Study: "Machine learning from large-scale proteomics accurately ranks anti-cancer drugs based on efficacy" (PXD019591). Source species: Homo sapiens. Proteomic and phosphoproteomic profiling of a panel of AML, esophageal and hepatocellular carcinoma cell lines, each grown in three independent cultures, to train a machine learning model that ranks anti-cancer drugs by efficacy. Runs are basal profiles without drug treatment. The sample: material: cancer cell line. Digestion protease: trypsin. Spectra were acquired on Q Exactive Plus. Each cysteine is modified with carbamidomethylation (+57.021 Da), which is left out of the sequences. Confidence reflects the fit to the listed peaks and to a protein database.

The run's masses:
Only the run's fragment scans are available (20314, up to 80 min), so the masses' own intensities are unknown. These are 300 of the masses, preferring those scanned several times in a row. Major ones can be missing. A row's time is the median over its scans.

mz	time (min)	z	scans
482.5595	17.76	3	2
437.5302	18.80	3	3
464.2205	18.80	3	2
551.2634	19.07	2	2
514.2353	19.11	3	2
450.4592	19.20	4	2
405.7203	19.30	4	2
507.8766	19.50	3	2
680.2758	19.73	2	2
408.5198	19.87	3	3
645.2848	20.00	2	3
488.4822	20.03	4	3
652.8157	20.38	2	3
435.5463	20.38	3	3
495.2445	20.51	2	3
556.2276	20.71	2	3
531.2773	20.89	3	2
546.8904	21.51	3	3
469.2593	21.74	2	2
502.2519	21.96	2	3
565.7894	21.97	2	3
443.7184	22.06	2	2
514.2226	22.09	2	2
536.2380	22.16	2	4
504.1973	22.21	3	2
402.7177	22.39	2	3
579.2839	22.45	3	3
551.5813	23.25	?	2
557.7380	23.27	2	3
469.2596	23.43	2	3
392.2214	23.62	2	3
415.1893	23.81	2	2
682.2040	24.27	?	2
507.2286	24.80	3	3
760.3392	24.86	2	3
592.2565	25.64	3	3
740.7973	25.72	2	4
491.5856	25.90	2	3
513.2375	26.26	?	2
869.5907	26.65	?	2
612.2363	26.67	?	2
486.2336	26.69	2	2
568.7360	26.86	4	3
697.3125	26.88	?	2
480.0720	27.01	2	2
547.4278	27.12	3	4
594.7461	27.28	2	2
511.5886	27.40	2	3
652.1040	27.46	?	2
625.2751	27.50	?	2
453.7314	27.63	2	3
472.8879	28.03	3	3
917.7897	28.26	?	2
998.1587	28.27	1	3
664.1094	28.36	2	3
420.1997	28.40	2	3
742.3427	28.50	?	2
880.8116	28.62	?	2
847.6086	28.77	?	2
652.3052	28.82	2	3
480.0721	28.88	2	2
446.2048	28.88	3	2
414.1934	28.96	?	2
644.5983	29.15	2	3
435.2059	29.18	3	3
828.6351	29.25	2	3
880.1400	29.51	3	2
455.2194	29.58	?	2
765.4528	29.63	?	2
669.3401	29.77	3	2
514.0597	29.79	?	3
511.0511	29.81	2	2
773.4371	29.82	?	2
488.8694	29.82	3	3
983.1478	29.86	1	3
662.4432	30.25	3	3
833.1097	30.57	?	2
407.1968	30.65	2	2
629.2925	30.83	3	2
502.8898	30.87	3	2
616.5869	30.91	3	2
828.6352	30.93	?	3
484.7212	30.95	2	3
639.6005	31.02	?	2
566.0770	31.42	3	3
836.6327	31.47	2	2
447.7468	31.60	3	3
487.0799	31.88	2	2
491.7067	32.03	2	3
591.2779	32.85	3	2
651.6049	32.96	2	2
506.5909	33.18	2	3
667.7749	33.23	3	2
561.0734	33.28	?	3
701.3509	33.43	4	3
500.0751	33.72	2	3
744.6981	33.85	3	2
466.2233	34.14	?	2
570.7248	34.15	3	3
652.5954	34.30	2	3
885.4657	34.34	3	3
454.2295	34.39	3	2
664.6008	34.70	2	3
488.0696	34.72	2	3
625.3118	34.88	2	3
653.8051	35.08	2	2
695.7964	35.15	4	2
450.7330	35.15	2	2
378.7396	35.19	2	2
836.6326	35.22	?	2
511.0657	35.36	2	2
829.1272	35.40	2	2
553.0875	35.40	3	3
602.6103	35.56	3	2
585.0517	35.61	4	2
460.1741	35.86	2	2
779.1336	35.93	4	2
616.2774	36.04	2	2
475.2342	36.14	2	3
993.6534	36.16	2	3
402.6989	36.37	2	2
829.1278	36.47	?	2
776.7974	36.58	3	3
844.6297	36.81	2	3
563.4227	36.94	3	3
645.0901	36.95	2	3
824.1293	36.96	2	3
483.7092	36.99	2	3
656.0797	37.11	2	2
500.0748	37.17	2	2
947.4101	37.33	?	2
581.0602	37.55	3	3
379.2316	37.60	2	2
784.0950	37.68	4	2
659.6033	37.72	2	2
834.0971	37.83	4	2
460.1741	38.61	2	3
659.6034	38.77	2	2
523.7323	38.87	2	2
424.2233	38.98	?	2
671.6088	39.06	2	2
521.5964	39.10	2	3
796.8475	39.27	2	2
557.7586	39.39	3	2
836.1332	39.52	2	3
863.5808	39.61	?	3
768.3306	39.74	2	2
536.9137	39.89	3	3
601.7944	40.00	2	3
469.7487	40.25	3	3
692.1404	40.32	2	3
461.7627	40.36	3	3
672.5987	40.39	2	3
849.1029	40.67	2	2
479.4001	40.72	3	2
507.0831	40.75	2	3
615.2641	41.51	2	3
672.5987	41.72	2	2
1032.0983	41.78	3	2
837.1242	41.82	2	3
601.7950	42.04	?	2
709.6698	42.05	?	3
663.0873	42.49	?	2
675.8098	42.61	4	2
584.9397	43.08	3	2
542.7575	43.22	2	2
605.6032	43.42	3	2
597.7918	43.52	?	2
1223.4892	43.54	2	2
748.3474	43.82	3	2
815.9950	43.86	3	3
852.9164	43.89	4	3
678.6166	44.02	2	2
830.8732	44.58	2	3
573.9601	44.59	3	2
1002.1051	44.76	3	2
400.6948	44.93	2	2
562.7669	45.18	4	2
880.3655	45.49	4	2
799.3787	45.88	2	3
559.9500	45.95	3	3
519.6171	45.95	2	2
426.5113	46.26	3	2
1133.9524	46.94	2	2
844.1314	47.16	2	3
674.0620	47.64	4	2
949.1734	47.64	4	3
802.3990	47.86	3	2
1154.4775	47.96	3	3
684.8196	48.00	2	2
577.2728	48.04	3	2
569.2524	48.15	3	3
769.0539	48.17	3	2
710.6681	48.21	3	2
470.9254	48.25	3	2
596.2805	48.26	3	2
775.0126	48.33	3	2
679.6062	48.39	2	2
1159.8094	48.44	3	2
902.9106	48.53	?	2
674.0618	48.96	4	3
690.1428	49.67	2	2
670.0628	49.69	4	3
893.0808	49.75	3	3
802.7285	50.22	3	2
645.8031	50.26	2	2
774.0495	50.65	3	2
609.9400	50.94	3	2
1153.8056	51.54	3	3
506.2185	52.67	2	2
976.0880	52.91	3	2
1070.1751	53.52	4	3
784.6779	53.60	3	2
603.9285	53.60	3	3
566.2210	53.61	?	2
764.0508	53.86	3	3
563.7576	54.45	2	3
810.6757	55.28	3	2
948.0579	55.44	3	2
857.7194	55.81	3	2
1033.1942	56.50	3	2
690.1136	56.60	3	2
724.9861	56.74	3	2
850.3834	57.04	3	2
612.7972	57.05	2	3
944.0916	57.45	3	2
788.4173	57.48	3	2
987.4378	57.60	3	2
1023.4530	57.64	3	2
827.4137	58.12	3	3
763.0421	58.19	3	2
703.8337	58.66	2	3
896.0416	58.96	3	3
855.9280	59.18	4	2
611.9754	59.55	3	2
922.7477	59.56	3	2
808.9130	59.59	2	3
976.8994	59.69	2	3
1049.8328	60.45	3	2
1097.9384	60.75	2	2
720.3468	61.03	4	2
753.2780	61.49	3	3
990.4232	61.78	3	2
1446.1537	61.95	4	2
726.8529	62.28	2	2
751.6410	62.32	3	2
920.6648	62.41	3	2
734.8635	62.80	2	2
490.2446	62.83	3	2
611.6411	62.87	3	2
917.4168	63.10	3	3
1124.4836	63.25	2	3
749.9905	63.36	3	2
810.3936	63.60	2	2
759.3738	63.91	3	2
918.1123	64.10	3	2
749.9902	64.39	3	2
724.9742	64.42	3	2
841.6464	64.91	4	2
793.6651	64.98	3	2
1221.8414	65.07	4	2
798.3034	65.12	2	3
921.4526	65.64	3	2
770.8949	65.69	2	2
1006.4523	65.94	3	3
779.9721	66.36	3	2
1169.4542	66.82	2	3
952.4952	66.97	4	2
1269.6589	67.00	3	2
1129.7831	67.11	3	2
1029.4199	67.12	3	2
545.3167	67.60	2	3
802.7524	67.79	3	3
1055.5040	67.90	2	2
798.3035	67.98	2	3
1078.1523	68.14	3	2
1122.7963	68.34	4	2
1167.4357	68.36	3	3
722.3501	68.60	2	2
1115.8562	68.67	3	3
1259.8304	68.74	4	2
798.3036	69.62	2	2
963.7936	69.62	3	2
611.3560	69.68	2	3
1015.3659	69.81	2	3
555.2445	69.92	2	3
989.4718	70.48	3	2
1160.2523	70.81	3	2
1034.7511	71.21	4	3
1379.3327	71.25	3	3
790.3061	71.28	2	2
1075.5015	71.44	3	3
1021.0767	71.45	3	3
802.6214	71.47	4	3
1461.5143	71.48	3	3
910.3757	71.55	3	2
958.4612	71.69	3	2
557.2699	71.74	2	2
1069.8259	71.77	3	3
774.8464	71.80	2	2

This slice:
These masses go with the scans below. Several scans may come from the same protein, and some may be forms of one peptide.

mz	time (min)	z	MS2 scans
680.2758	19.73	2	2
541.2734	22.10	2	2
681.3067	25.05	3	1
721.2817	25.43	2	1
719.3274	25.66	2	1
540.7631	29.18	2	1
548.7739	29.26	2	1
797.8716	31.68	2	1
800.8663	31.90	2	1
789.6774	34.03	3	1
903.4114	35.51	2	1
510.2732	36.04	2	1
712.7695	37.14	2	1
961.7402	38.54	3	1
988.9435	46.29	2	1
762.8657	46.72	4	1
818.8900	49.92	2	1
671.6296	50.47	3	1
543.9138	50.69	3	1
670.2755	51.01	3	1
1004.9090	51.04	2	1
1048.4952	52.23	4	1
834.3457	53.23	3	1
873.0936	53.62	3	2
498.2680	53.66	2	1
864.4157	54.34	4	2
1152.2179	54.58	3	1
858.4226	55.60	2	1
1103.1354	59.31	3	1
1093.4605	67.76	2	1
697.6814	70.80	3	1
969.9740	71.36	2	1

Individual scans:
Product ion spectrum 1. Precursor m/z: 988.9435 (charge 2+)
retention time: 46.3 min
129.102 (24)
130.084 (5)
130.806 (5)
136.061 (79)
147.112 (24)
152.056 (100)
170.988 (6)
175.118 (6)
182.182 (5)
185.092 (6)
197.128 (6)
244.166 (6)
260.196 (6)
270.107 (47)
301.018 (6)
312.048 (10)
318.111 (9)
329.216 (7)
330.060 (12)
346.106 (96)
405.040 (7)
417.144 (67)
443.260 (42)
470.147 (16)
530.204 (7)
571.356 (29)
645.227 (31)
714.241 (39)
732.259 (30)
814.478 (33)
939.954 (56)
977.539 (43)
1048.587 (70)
Assigned peaks: 147.112 = y1 +K; 260.196 = y2 +L; 346.106 = b3 +(+42.01)-GDM; 417.144 = b4 +A; 645.227 = b6 +NN; 732.259 = b7 +S; 129.102 = y1-18; 130.084 = y1-17; 329.216 = y3-98; 443.260 = y4-98; 571.356 = y5-98; 814.478 = y8-98; 977.539 = y9-98; 318.111 = a3; 939.954 = precursor-98(2+)
Top candidate: (+42.01)-GDMANNSVAYSGVKNS(+79.97)LK (99%)

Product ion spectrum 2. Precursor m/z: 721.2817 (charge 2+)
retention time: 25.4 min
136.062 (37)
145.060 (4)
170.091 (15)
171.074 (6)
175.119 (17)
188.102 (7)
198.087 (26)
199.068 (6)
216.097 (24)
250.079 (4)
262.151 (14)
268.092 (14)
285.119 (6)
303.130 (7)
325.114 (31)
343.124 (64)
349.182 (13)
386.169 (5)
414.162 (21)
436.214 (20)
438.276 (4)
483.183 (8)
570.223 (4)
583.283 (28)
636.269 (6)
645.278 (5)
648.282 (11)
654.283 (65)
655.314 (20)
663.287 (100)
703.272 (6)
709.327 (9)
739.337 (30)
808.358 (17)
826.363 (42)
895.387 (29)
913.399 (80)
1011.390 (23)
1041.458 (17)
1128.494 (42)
Assigned peaks: 175.119 = y1 +R; 262.151 = y2 +S; 349.182 = y3 +S; 436.214 = y4 +S; 583.283 = y5 +F; 570.223 = y11(2+); 216.097 = b2 +QS; 303.130 = b3 +S; 739.337 = y7-98; 826.363 = y8-98; 913.399 = y9-98; 1041.458 = y11-98; 1128.494 = y12-98; 198.087 = b2-18; 285.119 = b3-18; 343.124 = b4-17; 414.162 = b5-17; 188.102 = a2; 145.060 = SG internal
Top candidate: QSSGASSS(+79.97)SFSSSR (55%); else QSSGASSSS(+79.97)FSSSR (40%)

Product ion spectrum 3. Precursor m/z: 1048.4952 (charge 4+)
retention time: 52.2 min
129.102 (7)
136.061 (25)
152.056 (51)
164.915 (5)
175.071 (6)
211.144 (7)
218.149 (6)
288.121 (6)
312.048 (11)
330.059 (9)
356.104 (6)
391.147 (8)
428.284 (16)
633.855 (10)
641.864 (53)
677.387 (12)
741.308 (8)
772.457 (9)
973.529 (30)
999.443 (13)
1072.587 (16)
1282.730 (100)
Assigned peaks: 218.149 = y2 +AK; 428.284 = y4 +PI; 772.457 = y7 +SEK; 973.529 = y9 +SN; 1072.587 = y10 +V; 1282.730 = y12 +PI; 641.864 = y12(2+); 677.387 = y13(2+) +A; 175.071 = b2 +SS; 391.147 = b4 +DT; 129.102 = y1-18; 211.144 = PL internal
Top candidate: SSDTSSTS(+79.97)PLNSSASQEELHQDEGLVAAPIVSNSEKPIAK (25%); else SSDTSSTSPLNSSAS(+79.97)QEELHQDEGLVAAPIVSNSEKPIAK (5%); else SSDTSSTSPLNSS(+79.97)ASQEELHQDEGLVAAPIVSNSEKPIAK (5%); else SSDTSS(+79.97)TSPLNSSASQEELHQDEGLVAAPIVSNSEKPIAK (5%)

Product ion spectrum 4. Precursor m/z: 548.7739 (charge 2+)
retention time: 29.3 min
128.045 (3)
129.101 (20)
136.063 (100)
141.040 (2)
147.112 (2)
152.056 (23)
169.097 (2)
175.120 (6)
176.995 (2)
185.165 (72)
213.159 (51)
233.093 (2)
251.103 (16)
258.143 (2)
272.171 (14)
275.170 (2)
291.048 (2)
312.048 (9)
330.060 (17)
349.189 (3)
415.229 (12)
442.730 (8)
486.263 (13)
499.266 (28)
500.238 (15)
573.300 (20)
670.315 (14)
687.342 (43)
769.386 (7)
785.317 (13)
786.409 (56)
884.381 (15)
Assigned peaks: 147.112 = y1 +K; 275.170 = y2 +Q; 785.317 = y7; 884.381 = y8 +V; 213.159 = b2 +VL; 129.101 = y1-18; 258.143 = y2-17; 415.229 = y4-98; 486.263 = y5-98; 573.300 = y6-98; 687.342 = y7-98; 786.409 = y8-98; 185.165 = a2
Top candidate: VLVNSAS(+79.97)AQK (98%)

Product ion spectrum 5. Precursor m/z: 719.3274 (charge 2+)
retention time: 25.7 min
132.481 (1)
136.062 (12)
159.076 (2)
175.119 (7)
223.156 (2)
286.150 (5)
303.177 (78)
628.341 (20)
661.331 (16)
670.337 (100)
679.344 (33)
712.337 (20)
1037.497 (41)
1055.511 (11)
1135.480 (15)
Assigned peaks: 175.119 = y1 +R; 303.177 = y2 +Q; 628.341 = y5 +PLD; 159.076 = b2 +AS; 1135.480 = b11; 286.150 = y2-17; 712.337 = b8-98; 1037.497 = b11-98; 670.337 = precursor-98(2+)
Top candidate: ASSSGPRS(+79.97)PLDQR (70%); else ASS(+79.97)SGPRSPLDQR (10%); else ASSS(+79.97)GPRSPLDQR (5%)

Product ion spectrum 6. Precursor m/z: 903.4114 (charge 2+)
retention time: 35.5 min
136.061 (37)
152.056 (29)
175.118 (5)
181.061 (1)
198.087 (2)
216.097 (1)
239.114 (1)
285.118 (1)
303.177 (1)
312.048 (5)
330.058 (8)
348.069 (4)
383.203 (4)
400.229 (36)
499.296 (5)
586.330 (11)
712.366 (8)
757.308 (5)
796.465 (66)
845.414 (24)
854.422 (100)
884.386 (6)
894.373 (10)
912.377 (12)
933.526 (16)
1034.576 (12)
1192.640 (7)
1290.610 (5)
Assigned peaks: 175.118 = y1 +R; 303.177 = y3 +GA; 400.229 = y4 +P; 499.296 = y5 +V; 586.330 = y6 +S; 796.465 = y8 +PI; 933.526 = y9 +H; 1034.576 = y10 +T; 1192.640 = y12 +SA; 712.366 = y15(2+) +SGS; 216.097 = b2 +SQ; 383.203 = y4-17; 198.087 = b2-18; 285.118 = b3-98; 912.377 = b10-98; 854.422 = precursor-98(2+); 239.114 = TH internal
Top candidate: SQS(+79.97)SGSSATHPISVPGAR (80%); else S(+79.97)QSSGSSATHPISVPGAR (15%)

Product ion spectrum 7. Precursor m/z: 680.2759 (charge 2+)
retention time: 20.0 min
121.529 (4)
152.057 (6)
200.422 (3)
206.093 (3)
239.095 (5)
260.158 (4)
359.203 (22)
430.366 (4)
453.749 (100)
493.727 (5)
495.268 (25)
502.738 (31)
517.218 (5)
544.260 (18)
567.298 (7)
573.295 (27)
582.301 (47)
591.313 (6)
Assigned peaks: 359.203 = y3 +PSR; 502.738 = y8(2+); 453.749 = y8-98(2+); 493.727 = y8-18(2+); 544.260 = y9-98(2+)
Top candidate: SST(+79.97)PPRQS(+79.97)PSR (75%); else S(+79.97)STPPRQS(+79.97)PSR (10%)

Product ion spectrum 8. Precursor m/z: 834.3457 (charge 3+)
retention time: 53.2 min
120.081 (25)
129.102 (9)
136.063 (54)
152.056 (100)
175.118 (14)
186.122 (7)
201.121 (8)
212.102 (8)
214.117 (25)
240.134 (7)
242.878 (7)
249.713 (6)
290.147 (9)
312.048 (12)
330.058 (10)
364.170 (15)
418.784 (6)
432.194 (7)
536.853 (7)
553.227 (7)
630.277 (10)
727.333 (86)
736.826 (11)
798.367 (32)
Assigned peaks: 175.118 = y1 +R; 290.147 = y2 +D; 630.277 = y6; 727.333 = y7 +P; 364.170 = y7(2+); 798.367 = y8 +A; 214.117 = b2 +VN; 186.122 = a2; 212.102 = PGG internal; 553.227 = PGGPED internal; 120.081 = F immonium
Top candidate: VNFCPLPSEQCY(+79.97)QAPGGPEDR (75%); else VNFCPLPS(+79.97)EQCYQAPGGPEDR (15%)

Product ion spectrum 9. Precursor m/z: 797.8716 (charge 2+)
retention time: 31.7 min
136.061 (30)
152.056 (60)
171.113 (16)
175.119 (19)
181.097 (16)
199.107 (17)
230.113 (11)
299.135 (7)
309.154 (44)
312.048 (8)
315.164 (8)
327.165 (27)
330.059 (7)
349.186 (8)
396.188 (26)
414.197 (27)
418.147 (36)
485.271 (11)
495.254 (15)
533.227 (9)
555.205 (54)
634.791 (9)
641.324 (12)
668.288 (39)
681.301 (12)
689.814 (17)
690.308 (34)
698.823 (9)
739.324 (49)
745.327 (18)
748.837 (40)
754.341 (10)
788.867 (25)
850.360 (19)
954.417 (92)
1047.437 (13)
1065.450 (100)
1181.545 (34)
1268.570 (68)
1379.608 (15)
Assigned peaks: 175.119 = y1 +R; 418.147 = y2 +Y(+79.97); 555.205 = y3 +H; 668.288 = y4 +L; 739.324 = y5 +A; 954.417 = y7 +SQ; 1181.545 = y9 +VQ; 1268.570 = y10 +S; 634.791 = y10(2+); 698.823 = y11(2+) +Q; 199.107 = b2 +PT; 327.165 = b3 +Q; 414.197 = b4 +S; 641.324 = b6 +VQ; 850.360 = y6-17; 1065.450 = y8-17; 533.227 = y8-17(2+); 1379.608 = y11-17; 689.814 = y11-18(2+); 690.308 = y11-17(2+); 181.097 = b2-18; 309.154 = b3-18; 396.188 = b4-18; 495.254 = b5-18; 171.113 = a2; 788.867 = precursor-18(2+); 230.113 = TQ internal; 315.164 = QSV internal
Top candidate: PTQSVQSQALHY(+79.97)R (99%)

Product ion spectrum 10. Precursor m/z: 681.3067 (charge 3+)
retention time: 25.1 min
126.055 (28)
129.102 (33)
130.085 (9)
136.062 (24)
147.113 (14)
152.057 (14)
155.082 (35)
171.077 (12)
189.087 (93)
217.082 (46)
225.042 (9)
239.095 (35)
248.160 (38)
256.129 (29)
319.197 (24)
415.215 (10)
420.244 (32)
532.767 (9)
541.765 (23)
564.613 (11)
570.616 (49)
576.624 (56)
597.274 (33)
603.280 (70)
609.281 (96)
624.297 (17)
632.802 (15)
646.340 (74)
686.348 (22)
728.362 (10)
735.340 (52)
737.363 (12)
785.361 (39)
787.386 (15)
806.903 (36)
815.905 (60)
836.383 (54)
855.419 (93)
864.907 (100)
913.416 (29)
Assigned peaks: 147.113 = y1 +K; 248.160 = y2 +T; 319.197 = y3 +A; 420.244 = y4 +T; 646.340 = y6 +PE; 735.340 = y13(2+); 836.383 = y15(2+) +TT; 913.416 = y17(2+) +PG; 609.281 = y17(3+); 217.082 = b2 +SE; 129.102 = y1-18; 130.085 = y1-17; 686.348 = y13-98(2+); 787.386 = y15-98(2+); 815.905 = y16-98(2+); 189.087 = a2; 155.082 = PG internal; 256.129 = PGT internal
Top candidate: SEPGTTSTQRPSS(+79.97)PETATK (70%); else SEPGTTSTQRPS(+79.97)SPETATK (15%); else SEPGTTS(+79.97)TQRPSSPETATK (10%)

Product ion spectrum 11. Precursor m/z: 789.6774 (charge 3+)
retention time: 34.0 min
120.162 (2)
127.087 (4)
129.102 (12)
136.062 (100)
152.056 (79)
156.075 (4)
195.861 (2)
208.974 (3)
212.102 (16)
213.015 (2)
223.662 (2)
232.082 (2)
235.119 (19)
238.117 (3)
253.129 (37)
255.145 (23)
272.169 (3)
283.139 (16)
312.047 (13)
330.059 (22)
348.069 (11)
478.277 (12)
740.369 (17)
Assigned peaks: 156.075 = y1 +H; 253.129 = y2 +P; 478.277 = y4 +PK; 212.102 = b3 +GPG; 283.139 = b4 +A; 235.119 = y2-18; 127.087 = a2; 255.145 = a4
Top candidate: GPGAPAS(+79.97)PSASHPQGLDTT(+79.97)PKPH (25%); else GPGAPASPSAS(+79.97)HPQGLDTT(+79.97)PKPH (5%); else GPGAPAS(+79.97)PSAS(+79.97)HPQGLDTTPKPH (5%); else GPGAPASPS(+79.97)ASHPQGLDTT(+79.97)PKPH (5%)

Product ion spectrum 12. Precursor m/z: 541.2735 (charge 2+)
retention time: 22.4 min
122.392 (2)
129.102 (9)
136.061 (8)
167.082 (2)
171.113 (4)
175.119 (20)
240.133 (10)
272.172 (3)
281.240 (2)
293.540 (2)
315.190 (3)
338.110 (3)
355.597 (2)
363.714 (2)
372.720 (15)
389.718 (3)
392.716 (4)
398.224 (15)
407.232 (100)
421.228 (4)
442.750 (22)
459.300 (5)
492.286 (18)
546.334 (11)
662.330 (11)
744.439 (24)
Assigned peaks: 175.119 = y1 +R; 459.300 = y4 +GVK; 546.334 = y5 +S; 744.439 = y7 +PT; 372.720 = y7(2+); 171.113 = b2 +VA; 338.110 = b3 +S(+79.97); 315.190 = y6-18(2+); 363.714 = y7-18(2+); 407.232 = y8-98(2+); 442.750 = y9-98(2+); 240.133 = b3-98; 492.286 = precursor-98(2+)
Top candidate: VAS(+79.97)PTSGVKR (99%)

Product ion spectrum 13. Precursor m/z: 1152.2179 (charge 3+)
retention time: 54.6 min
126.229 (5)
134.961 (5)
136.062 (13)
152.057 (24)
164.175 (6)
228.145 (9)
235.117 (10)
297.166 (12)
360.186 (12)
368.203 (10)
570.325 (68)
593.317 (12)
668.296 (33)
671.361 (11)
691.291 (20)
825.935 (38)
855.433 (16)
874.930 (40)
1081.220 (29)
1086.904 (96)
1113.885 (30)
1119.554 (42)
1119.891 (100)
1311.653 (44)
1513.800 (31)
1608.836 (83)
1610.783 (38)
Assigned peaks: 668.296 = y6; 228.145 = b2 +RA; 691.291 = b7; 874.930 = b18(2+); 360.186 = y4-98; 570.325 = y6-98; 671.361 = y7-98; 1311.653 = y14-98; 1608.836 = y17-98; 297.166 = b3-98; 368.203 = b4-98; 593.317 = b7-98; 1513.800 = b17-98; 825.935 = b18-98(2+); 1119.554 = precursor-98(3+); 235.117 = HP internal; 1119.891 = precursor-98(3+) M+1
Top candidate: RAS(+79.97)AGPAPGPVVTAEGLHPSLPSPTGNSTPLGSS(+79.97)K (50%); else RAS(+79.97)AGPAPGPVVTAEGLHPSLPSPTGNSTPLGS(+79.97)SK (40%)

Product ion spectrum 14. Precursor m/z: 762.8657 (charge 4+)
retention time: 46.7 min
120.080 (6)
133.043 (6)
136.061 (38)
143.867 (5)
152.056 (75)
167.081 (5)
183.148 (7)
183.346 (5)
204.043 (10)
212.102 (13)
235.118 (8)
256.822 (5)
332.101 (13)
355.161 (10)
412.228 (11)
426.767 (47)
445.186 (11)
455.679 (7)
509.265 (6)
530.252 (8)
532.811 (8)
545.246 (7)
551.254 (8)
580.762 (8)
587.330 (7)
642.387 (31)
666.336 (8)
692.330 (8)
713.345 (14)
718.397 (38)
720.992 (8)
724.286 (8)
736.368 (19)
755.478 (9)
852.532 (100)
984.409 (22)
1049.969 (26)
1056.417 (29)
Assigned peaks: 642.387 = y5; 755.478 = y6 +L; 852.532 = y7 +P; 426.767 = y7(2+); 718.397 = y13(2+); 1056.417 = b9; 412.228 = b4-98; 724.286 = b6-18; 455.679 = b8-18(2+); 545.246 = b10-98(2+); 580.762 = b11-98(2+); 984.409 = b18-18(2+); 1049.969 = b20-98(2+); 212.102 = PN internal; 235.118 = HP internal; 120.080 = F immonium
Top candidate: S(+79.97)RSVMTGEQMAAFHPSSTPNPLERPIK (55%); else SRS(+79.97)VMTGEQMAAFHPSSTPNPLERPIK (30%)

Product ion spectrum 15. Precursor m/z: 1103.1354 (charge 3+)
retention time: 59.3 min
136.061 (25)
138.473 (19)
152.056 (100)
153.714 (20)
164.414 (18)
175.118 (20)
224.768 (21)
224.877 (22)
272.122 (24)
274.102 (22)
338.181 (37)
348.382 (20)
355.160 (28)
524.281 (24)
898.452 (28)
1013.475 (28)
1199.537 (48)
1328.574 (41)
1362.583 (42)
Assigned peaks: 175.118 = y1 +R; 338.181 = y2 +Y; 524.281 = y4 +SV; 898.452 = y7 +CTL; 1013.475 = y8 +D; 1199.537 = y10 +GE; 1328.574 = y11 +E; 272.122 = b3 +VGD; 1362.583 = y24-98(2+); 355.160 = b4-18; 274.102 = GDT internal
Top candidate: VGDTITVAAWNHSAS(+79.97)MEEEGEDCTLSVYR (40%); else VGDTITVAAWNHS(+79.97)ASMEEEGEDCTLSVYR (40%); else VGDTIT(+79.97)VAAWNHSASMEEEGEDCTLSVYR (10%)

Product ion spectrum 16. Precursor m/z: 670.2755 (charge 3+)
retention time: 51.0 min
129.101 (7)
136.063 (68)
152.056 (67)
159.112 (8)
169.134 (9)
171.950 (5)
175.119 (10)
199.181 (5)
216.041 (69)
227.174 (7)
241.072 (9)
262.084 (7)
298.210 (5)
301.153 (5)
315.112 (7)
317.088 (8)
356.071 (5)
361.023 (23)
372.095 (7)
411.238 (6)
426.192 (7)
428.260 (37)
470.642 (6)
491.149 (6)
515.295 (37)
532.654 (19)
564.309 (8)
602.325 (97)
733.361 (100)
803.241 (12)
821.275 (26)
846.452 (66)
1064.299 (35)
Assigned peaks: 175.119 = y1 +R; 428.260 = y4 +PVG; 515.295 = y5 +S; 602.325 = y6 +S; 733.361 = y7 +M; 846.452 = y8 +L; 262.084 = b2 +TC; 491.149 = b5 +GGD; 821.275 = b8 +SDQ; 1064.299 = b9 +Y(+79.97); 411.238 = y4-17; 372.095 = QY(+79.97) internal; 216.041 = Y(ph) immonium
Top candidate: TCGGDSDQY(+79.97)VLMSSPVGR (98%)

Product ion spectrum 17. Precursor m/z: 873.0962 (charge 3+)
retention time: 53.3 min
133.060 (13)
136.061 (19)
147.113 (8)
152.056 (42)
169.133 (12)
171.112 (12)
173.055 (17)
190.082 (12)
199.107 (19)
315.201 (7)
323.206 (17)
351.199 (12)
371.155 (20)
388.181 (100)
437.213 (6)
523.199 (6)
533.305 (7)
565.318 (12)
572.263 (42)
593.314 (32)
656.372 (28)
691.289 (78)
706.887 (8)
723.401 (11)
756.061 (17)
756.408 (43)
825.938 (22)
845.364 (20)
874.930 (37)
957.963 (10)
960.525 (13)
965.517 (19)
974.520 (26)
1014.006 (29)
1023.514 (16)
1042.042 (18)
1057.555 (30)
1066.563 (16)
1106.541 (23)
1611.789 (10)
Assigned peaks: 133.060 = y1 +N; 190.082 = y2 +G; 388.181 = y4 +PT; 572.263 = y6 +PS; 523.199 = b5; 691.289 = b7 +PA; 845.364 = b9 +PG; 1611.789 = b17; 874.930 = b18(2+) +H; 1023.514 = b21(2+) +PSL; 173.055 = y2-17; 371.155 = y4-17; 593.314 = b7-98; 825.938 = b18-98(2+); 957.963 = b20-18(2+); 974.520 = b21-98(2+); 1066.563 = b23-98(2+); 1106.541 = b23-18(2+); 171.112 = GL internal; 199.107 = PT internal; 351.199 = PGPV internal; 437.213 = EGLH internal
Top candidate: RAS(+79.97)AGPAPGPVVTAEGLHPSLPSPTGN (90%)

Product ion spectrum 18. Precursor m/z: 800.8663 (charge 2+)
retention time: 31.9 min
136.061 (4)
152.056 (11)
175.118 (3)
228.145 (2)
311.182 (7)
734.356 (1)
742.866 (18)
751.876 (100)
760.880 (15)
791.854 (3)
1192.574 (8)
Assigned peaks: 175.118 = y1 +R; 1192.574 = y12; 228.145 = b2 +RA; 311.182 = b3-98; 751.876 = precursor-98(2+); 791.854 = precursor-18(2+)
Top candidate: RAT(+79.97)GNLSASCGSALR (55%)

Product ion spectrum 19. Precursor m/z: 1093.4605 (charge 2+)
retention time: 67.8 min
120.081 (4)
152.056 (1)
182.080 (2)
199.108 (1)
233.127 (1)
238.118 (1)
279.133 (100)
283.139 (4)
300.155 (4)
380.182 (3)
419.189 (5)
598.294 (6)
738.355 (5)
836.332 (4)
Assigned peaks: 182.080 = y1 +Y; 279.133 = y2 +P; 380.182 = y3 +T; 300.155 = b3 +LAD; 419.189 = y4-18; 199.108 = TP internal; 283.139 = PAN internal; 120.081 = F immonium
Top candidate: LADFGSASM(+15.99)AS(+79.97)PANSFVGTPY (40%); else LADFGSASM(+15.99)ASPANS(+79.97)FVGTPY (10%); else LADFGSAS(+79.97)M(+15.99)ASPANSFVGTPY (5%); else LADFGS(+79.97)ASM(+15.99)ASPANSFVGTPY (5%)

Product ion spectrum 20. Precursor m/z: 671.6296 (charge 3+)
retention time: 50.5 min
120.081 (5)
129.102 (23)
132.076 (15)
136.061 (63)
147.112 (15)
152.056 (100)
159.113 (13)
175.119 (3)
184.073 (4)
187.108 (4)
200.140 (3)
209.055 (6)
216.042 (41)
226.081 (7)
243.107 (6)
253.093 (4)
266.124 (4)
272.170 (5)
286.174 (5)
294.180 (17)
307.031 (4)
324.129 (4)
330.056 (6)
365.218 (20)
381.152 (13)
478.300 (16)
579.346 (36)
Assigned peaks: 147.112 = y1 +K; 294.180 = y2 +F; 365.218 = y3 +A; 478.300 = y4 +L; 579.346 = y5 +T; 243.107 = b2 +NQ; 129.102 = y1-18; 226.081 = b2-17; 266.124 = GAH internal; 286.174 = TLA internal; 324.129 = AHD internal; 381.152 = GAHD internal; 120.081 = F immonium; 216.042 = Y(ph) immonium
Top candidate: NQGAHDPDY(+79.97)ENITLAFK (90%)

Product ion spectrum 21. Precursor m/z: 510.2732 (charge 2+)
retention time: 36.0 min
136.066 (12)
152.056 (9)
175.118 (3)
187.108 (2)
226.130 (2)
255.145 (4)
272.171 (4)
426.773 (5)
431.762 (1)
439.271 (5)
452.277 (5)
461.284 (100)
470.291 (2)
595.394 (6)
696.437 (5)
Assigned peaks: 175.118 = y1 +R; 272.171 = y2 +P; 595.394 = y5 +PLL; 696.437 = y6 +T; 426.773 = y7(2+) +R; 255.145 = y2-17; 226.130 = b2-98; 461.284 = precursor-98(2+)
Top candidate: S(+79.97)RTPLLPR (99%)

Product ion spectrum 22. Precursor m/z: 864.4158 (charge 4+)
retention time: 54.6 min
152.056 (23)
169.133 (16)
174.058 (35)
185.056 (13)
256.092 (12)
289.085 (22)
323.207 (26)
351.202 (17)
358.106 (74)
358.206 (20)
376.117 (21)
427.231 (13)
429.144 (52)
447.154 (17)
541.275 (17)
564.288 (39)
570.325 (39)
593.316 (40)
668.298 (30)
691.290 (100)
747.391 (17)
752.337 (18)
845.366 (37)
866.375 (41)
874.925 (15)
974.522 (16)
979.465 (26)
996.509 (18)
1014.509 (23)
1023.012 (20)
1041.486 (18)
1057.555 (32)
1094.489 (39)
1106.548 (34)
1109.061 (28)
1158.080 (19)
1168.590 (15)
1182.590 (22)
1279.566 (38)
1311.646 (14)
Against scan 17, this peptide measures about 837.37 Da heavier. The peaks in common include scan 17's b7, b9 and b18(2+).
Assigned peaks: 668.298 = y6; 691.290 = b7; 845.366 = b9 +PG; 1041.486 = b11 +PV; 874.925 = b18(2+); 570.325 = y6-98; 564.288 = y12-98(2+); 1311.646 = y14-98; 1023.012 = y21-98(2+); 1109.061 = y23-98(2+); 593.316 = b7-98; 747.391 = b9-98; 974.522 = b21-98(2+); 1014.509 = b21-18(2+); 1106.548 = b23-18(2+); 351.202 = PGPV internal
Top candidate: RAS(+79.97)AGPAPGPVVTAEGLHPSLPSPTGNSTPLGSS(+79.97)K (60%); else RAS(+79.97)AGPAPGPVVTAEGLHPSLPSPTGNSTPLGS(+79.97)SK (30%)

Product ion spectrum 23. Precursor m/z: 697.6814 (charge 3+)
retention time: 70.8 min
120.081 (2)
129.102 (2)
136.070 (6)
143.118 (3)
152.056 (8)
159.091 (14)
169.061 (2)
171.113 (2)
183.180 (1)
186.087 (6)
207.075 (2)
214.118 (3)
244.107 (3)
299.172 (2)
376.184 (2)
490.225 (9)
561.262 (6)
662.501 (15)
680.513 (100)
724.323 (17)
Assigned peaks: 376.184 = y3 +NDK; 490.225 = y4 +N; 561.262 = y5 +A; 724.323 = y6 +Y; 171.113 = b2 +GL; 129.102 = y1-18; 143.118 = a2; 299.172 = LGQ internal; 159.091 = W immonium
Top candidate: GLWGGEGWILGQIYANNDK (90%)

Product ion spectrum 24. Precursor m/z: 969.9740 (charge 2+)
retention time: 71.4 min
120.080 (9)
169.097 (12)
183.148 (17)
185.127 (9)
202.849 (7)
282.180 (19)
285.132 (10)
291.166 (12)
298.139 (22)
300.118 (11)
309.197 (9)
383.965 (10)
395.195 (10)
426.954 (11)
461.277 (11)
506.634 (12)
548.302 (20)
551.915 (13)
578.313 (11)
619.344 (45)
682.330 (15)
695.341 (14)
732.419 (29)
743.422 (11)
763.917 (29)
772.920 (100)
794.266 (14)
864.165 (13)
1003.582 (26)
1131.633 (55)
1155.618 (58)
Assigned peaks: 291.166 = y3 +GSK; 461.277 = y5 +GL; 548.302 = y6 +S; 619.344 = y7 +A; 732.419 = y8 +L; 1003.582 = y11 +SAL; 1131.633 = y12 +Q; 763.917 = y16-17(2+); 298.139 = b3-98; 395.195 = b4-98; 185.127 = AL internal; 300.118 = PDS internal
Top candidate: S(+79.97)IDPDSIQSALLASGLGSK (95%)

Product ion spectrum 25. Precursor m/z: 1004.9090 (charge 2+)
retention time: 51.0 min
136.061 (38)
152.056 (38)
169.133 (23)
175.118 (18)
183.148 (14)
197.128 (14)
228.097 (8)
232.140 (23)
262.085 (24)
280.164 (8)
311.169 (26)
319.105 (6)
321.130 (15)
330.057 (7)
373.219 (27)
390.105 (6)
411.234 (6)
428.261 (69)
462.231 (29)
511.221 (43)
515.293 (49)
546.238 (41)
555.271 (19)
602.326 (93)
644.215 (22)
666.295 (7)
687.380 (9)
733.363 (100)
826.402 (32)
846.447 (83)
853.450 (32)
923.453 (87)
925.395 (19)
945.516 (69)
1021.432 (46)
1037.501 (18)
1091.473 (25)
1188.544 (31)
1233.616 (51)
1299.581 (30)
Same neutral mass as scan 16, in a different charge state and at about the same time. Shared peaks include scan 16's b2, y1, y4, y5, y6, y7 and y8.
Assigned peaks: 175.118 = y1 +R; 232.140 = y2 +G; 428.261 = y4 +PV; 515.293 = y5 +S; 602.326 = y6 +S; 733.363 = y7 +M; 846.447 = y8 +L; 945.516 = y9 +V; 1188.544 = y10 +Y(+79.97); 262.085 = b2 +TC; 319.105 = b3 +G; 411.234 = y4-17; 1299.581 = y11-17; 169.133 = PV-28 internal; 197.128 = PV internal; 390.105 = CGGD internal
Top candidate: TCGGDSDQY(+79.97)VLMSSPVGR (95%)

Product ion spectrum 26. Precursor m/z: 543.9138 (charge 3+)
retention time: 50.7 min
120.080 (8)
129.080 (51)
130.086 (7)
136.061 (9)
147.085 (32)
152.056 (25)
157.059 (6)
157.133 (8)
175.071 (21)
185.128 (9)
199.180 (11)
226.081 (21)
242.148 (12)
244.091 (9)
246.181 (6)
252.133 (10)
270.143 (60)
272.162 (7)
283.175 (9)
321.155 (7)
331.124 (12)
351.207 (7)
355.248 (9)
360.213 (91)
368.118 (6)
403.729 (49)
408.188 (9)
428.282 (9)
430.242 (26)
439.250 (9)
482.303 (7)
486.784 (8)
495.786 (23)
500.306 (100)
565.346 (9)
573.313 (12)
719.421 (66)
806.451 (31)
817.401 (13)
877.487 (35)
Assigned peaks: 246.181 = y2 +VK; 817.401 = y7; 175.071 = b2 +SS; 130.086 = y1-17; 428.282 = y4-98; 565.346 = y5-98; 283.175 = y5-98(2+); 719.421 = y7-98; 360.213 = y7-98(2+); 806.451 = y8-98; 403.729 = y8-98(2+); 877.487 = y9-98; 439.250 = y9-98(2+); 495.786 = y10-98(2+); 157.059 = b2-18; 244.091 = b3-98; 331.124 = b4-98; 157.133 = LA-28 internal; 185.128 = LA internal; 272.162 = LAS internal
Top candidate: SSS(+79.97)SLLASPGHIS(+79.97)VK (45%); else SSSS(+79.97)LLASPGHIS(+79.97)VK (35%); else SS(+79.97)SSLLASPGHIS(+79.97)VK (10%); else S(+79.97)SSSLLASPGHIS(+79.97)VK (10%)

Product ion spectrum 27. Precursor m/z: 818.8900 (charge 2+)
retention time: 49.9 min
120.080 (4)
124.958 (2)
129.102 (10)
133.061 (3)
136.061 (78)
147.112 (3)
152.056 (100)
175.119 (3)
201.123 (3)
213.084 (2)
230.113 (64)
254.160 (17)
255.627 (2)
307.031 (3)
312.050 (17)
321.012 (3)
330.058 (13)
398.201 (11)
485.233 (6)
Assigned peaks: 133.061 = y1 +N; 230.113 = y2 +P; 398.201 = y4 +PA; 485.233 = y5 +S; 254.160 = b2 +RP; 213.084 = y2-17; 120.080 = F immonium
Top candidate: RPSFSST(+79.97)PVISPAPN (35%); else RPSFSS(+79.97)TPVISPAPN (10%); else RPSFSSTPVIS(+79.97)PAPN (10%); else RPSFS(+79.97)STPVISPAPN (10%)

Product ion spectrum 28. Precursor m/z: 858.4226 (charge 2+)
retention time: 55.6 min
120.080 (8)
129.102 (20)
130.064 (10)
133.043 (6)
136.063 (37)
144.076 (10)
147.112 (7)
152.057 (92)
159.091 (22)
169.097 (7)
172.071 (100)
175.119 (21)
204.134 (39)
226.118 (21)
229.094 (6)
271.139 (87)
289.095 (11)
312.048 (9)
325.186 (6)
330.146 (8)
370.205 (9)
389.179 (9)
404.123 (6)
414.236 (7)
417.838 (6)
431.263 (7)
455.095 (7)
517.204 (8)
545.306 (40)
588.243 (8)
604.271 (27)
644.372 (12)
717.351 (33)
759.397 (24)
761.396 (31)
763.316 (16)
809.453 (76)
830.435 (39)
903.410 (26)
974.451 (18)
Assigned peaks: 147.112 = y1 +K; 204.134 = y2 +G; 431.263 = y4 +NI; 545.306 = y5 +N; 644.372 = y6 +V; 759.397 = y7 +D; 830.435 = y8 +A; 172.071 = b1 +(+43.01)-Q; 271.139 = b2 +V; 370.205 = b3 +V; 129.102 = y1-18; 414.236 = y4-17; 144.076 = a1; 229.094 = NN internal; 289.095 = CQ internal; 404.123 = DCQ internal; 517.204 = DCQL internal; 133.043 = C(cam) immonium
Top candidate: (+43.01)-QVVDCQLADVNNIGK (90%)

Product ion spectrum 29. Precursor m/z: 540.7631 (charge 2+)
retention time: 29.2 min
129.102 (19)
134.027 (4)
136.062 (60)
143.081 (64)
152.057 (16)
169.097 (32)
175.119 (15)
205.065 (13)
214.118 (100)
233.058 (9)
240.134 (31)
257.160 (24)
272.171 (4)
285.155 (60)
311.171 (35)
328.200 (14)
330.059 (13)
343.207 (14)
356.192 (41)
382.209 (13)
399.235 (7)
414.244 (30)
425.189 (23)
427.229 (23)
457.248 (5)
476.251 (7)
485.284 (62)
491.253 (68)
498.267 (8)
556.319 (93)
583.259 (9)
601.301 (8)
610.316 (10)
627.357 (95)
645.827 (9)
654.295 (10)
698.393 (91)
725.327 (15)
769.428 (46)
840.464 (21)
Assigned peaks: 175.119 = y1 +R; 583.259 = y5; 654.295 = y6 +A; 725.327 = y7 +A; 143.081 = b2 +AA; 214.118 = b3 +A; 285.155 = b4 +A; 356.192 = b5 +A; 427.229 = b6 +A; 498.267 = b7 +A; 343.207 = y3-98; 414.244 = y4-98; 485.284 = y5-98; 556.319 = y6-98; 627.357 = y7-98; 698.393 = y8-98; 769.428 = y9-98; 840.464 = y10-98; 257.160 = a4; 328.200 = a5; 399.235 = a6
Top candidate: AAAAAAAAAVS(+79.97)R (99%)

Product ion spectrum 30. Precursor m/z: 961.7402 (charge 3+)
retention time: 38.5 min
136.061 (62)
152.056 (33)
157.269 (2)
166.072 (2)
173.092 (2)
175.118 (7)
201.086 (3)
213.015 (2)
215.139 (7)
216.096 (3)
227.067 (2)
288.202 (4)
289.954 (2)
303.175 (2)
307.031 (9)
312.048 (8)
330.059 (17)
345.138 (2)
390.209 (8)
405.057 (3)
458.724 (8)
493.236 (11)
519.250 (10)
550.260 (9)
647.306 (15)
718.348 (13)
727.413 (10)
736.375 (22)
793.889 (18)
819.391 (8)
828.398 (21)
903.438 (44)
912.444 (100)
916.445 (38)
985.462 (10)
Assigned peaks: 175.118 = y1 +R; 303.175 = y2 +Q; 390.209 = y3 +S; 519.250 = y4 +E; 647.306 = y5 +Q; 718.348 = y6 +A; 819.391 = y7 +T; 916.445 = y8 +P; 458.724 = y8(2+); 201.086 = b2 +AE; 985.462 = y9-98; 493.236 = y9-98(2+); 550.260 = y10-98(2+); 173.092 = a2; 345.138 = SQE internal
Top candidate: AETEEAAHSVSQEMSVNS(+79.97)PTAQESQR (90%)

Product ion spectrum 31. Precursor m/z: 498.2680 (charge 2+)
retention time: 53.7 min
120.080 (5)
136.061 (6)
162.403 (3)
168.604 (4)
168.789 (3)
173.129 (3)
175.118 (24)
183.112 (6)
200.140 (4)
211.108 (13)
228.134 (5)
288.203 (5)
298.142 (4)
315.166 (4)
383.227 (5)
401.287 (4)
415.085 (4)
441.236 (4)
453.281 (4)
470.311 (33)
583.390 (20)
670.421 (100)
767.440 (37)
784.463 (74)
Assigned peaks: 175.118 = y1 +R; 288.203 = y2 +I; 401.287 = y3 +L; 228.134 = b2 +IN; 315.166 = b3 +S; 470.311 = y4-98; 583.390 = y5-98; 670.421 = y6-98; 784.463 = y7-98; 211.108 = b2-17; 298.142 = b3-17; 200.140 = a2
Top candidate: INSLS(+79.97)LIR (99%)

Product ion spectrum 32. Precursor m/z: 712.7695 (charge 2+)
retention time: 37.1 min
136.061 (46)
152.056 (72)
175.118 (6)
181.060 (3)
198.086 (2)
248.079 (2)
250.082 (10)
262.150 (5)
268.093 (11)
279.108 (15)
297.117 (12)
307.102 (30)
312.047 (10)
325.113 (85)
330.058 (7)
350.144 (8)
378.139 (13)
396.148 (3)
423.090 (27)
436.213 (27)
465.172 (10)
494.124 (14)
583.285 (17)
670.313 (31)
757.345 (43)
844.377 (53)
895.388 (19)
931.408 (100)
Assigned peaks: 175.118 = y1 +R; 262.150 = y2 +S; 436.213 = y4 +SS; 583.285 = y5 +F; 670.313 = y6 +S; 757.345 = y7 +S; 844.377 = y8 +S; 931.408 = y9 +S; 423.090 = b4; 494.124 = b5 +A; 181.060 = b2-98; 268.093 = b3-98; 325.113 = b4-98; 396.148 = b5-98
Top candidate: (-17.03)-QS(+79.97)SGASSSSFSSSR (55%); else (-17.03)-QSS(+79.97)GASSSSFSSSR (45%)

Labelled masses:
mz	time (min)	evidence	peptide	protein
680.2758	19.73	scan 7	SST(+79.97)PPRQS(+79.97)PSR (site uncertain)	SRRM2
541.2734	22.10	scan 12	VAS(+79.97)PTSGVKR	IRS2
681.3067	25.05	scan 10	SEPGTTSTQRPSS(+79.97)PETATK (site uncertain)	SRRM2
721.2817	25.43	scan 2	QSSGASSS(+79.97)SFSSSR (site uncertain)	DDX3X
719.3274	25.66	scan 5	ASSSGPRS(+79.97)PLDQR (site uncertain)	CHD1
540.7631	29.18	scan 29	AAAAAAAAAVS(+79.97)R	ZFP91
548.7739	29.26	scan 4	VLVNSAS(+79.97)AQK	CLASP2
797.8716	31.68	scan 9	PTQSVQSQALHY(+79.97)R	TAOK3
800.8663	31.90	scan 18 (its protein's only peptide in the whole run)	RAT(+79.97)GNLSASCGSALR (uncertain)	RUFY1, if the peptide is right (rests on one peptide)
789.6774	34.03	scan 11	GPGAPAS(+79.97)PSASHPQGLDTT(+79.97)PKPH (only a guess)	ARHGAP4, if the peptide is right
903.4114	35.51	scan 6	SQS(+79.97)SGSSATHPISVPGAR (site uncertain)	IRS2
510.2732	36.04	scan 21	S(+79.97)RTPLLPR	SRRM2
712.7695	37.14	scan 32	(-17.03)-QS(+79.97)SGASSSSFSSSR (site uncertain)	DDX3X
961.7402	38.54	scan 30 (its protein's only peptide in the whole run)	AETEEAAHSVSQEMSVNS(+79.97)PTAQESQR	ZBTB40 (rests on one peptide)
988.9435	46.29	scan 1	(+42.01)-GDMANNSVAYSGVKNS(+79.97)LK	ATP2B1
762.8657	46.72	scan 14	S(+79.97)RSVMTGEQMAAFHPSSTPNPLERPIK (site uncertain)	ARHGAP25
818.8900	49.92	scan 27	RPSFSST(+79.97)PVISPAPN (only a guess)	SBNO1, if the peptide is right
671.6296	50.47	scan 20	NQGAHDPDY(+79.97)ENITLAFK	MCEMP1
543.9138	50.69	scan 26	SSS(+79.97)SLLASPGHIS(+79.97)VK (site uncertain)	ESYT2
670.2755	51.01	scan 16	TCGGDSDQY(+79.97)VLMSSPVGR	IRS2
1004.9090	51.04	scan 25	TCGGDSDQY(+79.97)VLMSSPVGR	IRS2
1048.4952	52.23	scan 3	SSDTSSTS(+79.97)PLNSSASQEELHQDEGLVAAPIVSNSEKPIAK (only a guess)	ZNF318, if the peptide is right
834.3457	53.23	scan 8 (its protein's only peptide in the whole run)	VNFCPLPSEQCY(+79.97)QAPGGPEDR (site uncertain)	TRIP6 (rests on one peptide)
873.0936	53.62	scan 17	RAS(+79.97)AGPAPGPVVTAEGLHPSLPSPTGN	TBC1D10B
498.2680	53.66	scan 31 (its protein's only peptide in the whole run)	INSLS(+79.97)LIR	HYCC2 (rests on one peptide)
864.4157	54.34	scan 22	RAS(+79.97)AGPAPGPVVTAEGLHPSLPSPTGNSTPLGSS(+79.97)K (site uncertain)	TBC1D10B
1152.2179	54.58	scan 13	RAS(+79.97)AGPAPGPVVTAEGLHPSLPSPTGNSTPLGSS(+79.97)K (site uncertain)	TBC1D10B
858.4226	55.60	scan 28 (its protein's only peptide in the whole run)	(+43.01)-QVVDCQLADVNNIGK	LAP3 (rests on one peptide)
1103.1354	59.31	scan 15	VGDTITVAAWNHSAS(+79.97)MEEEGEDCTLSVYR (site uncertain)	LUZP1
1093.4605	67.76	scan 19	LADFGSASM(+15.99)AS(+79.97)PANSFVGTPY (only a guess)	TAOK3 (or a close relative), if the peptide is right
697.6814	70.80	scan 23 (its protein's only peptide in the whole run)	GLWGGEGWILGQIYANNDK	MRPL28 (rests on one peptide)
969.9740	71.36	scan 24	S(+79.97)IDPDSIQSALLASGLGSK	SBNO1

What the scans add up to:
- Scans 6, 12, 16 and 25: 3 peptides of Insulin receptor substrate 2 (IRS2, Q9Y4H2). These scans cover residues 306-323, 815-832 and 1098-1107 of its 1338 residues.
- Scans 7, 10 and 21: 3 peptides of Serine/arginine repetitive matrix protein 2 (SRRM2, Q9UQ35). These scans cover residues 311-329, 901-911 and 2032-2039 of its 2752 residues.
- Scans 13, 17 and 22: 2 peptides of TBC1 domain family member 10B (TBC1D10B, Q4KMP7). These scans cover residues 685-719 of its 808 residues.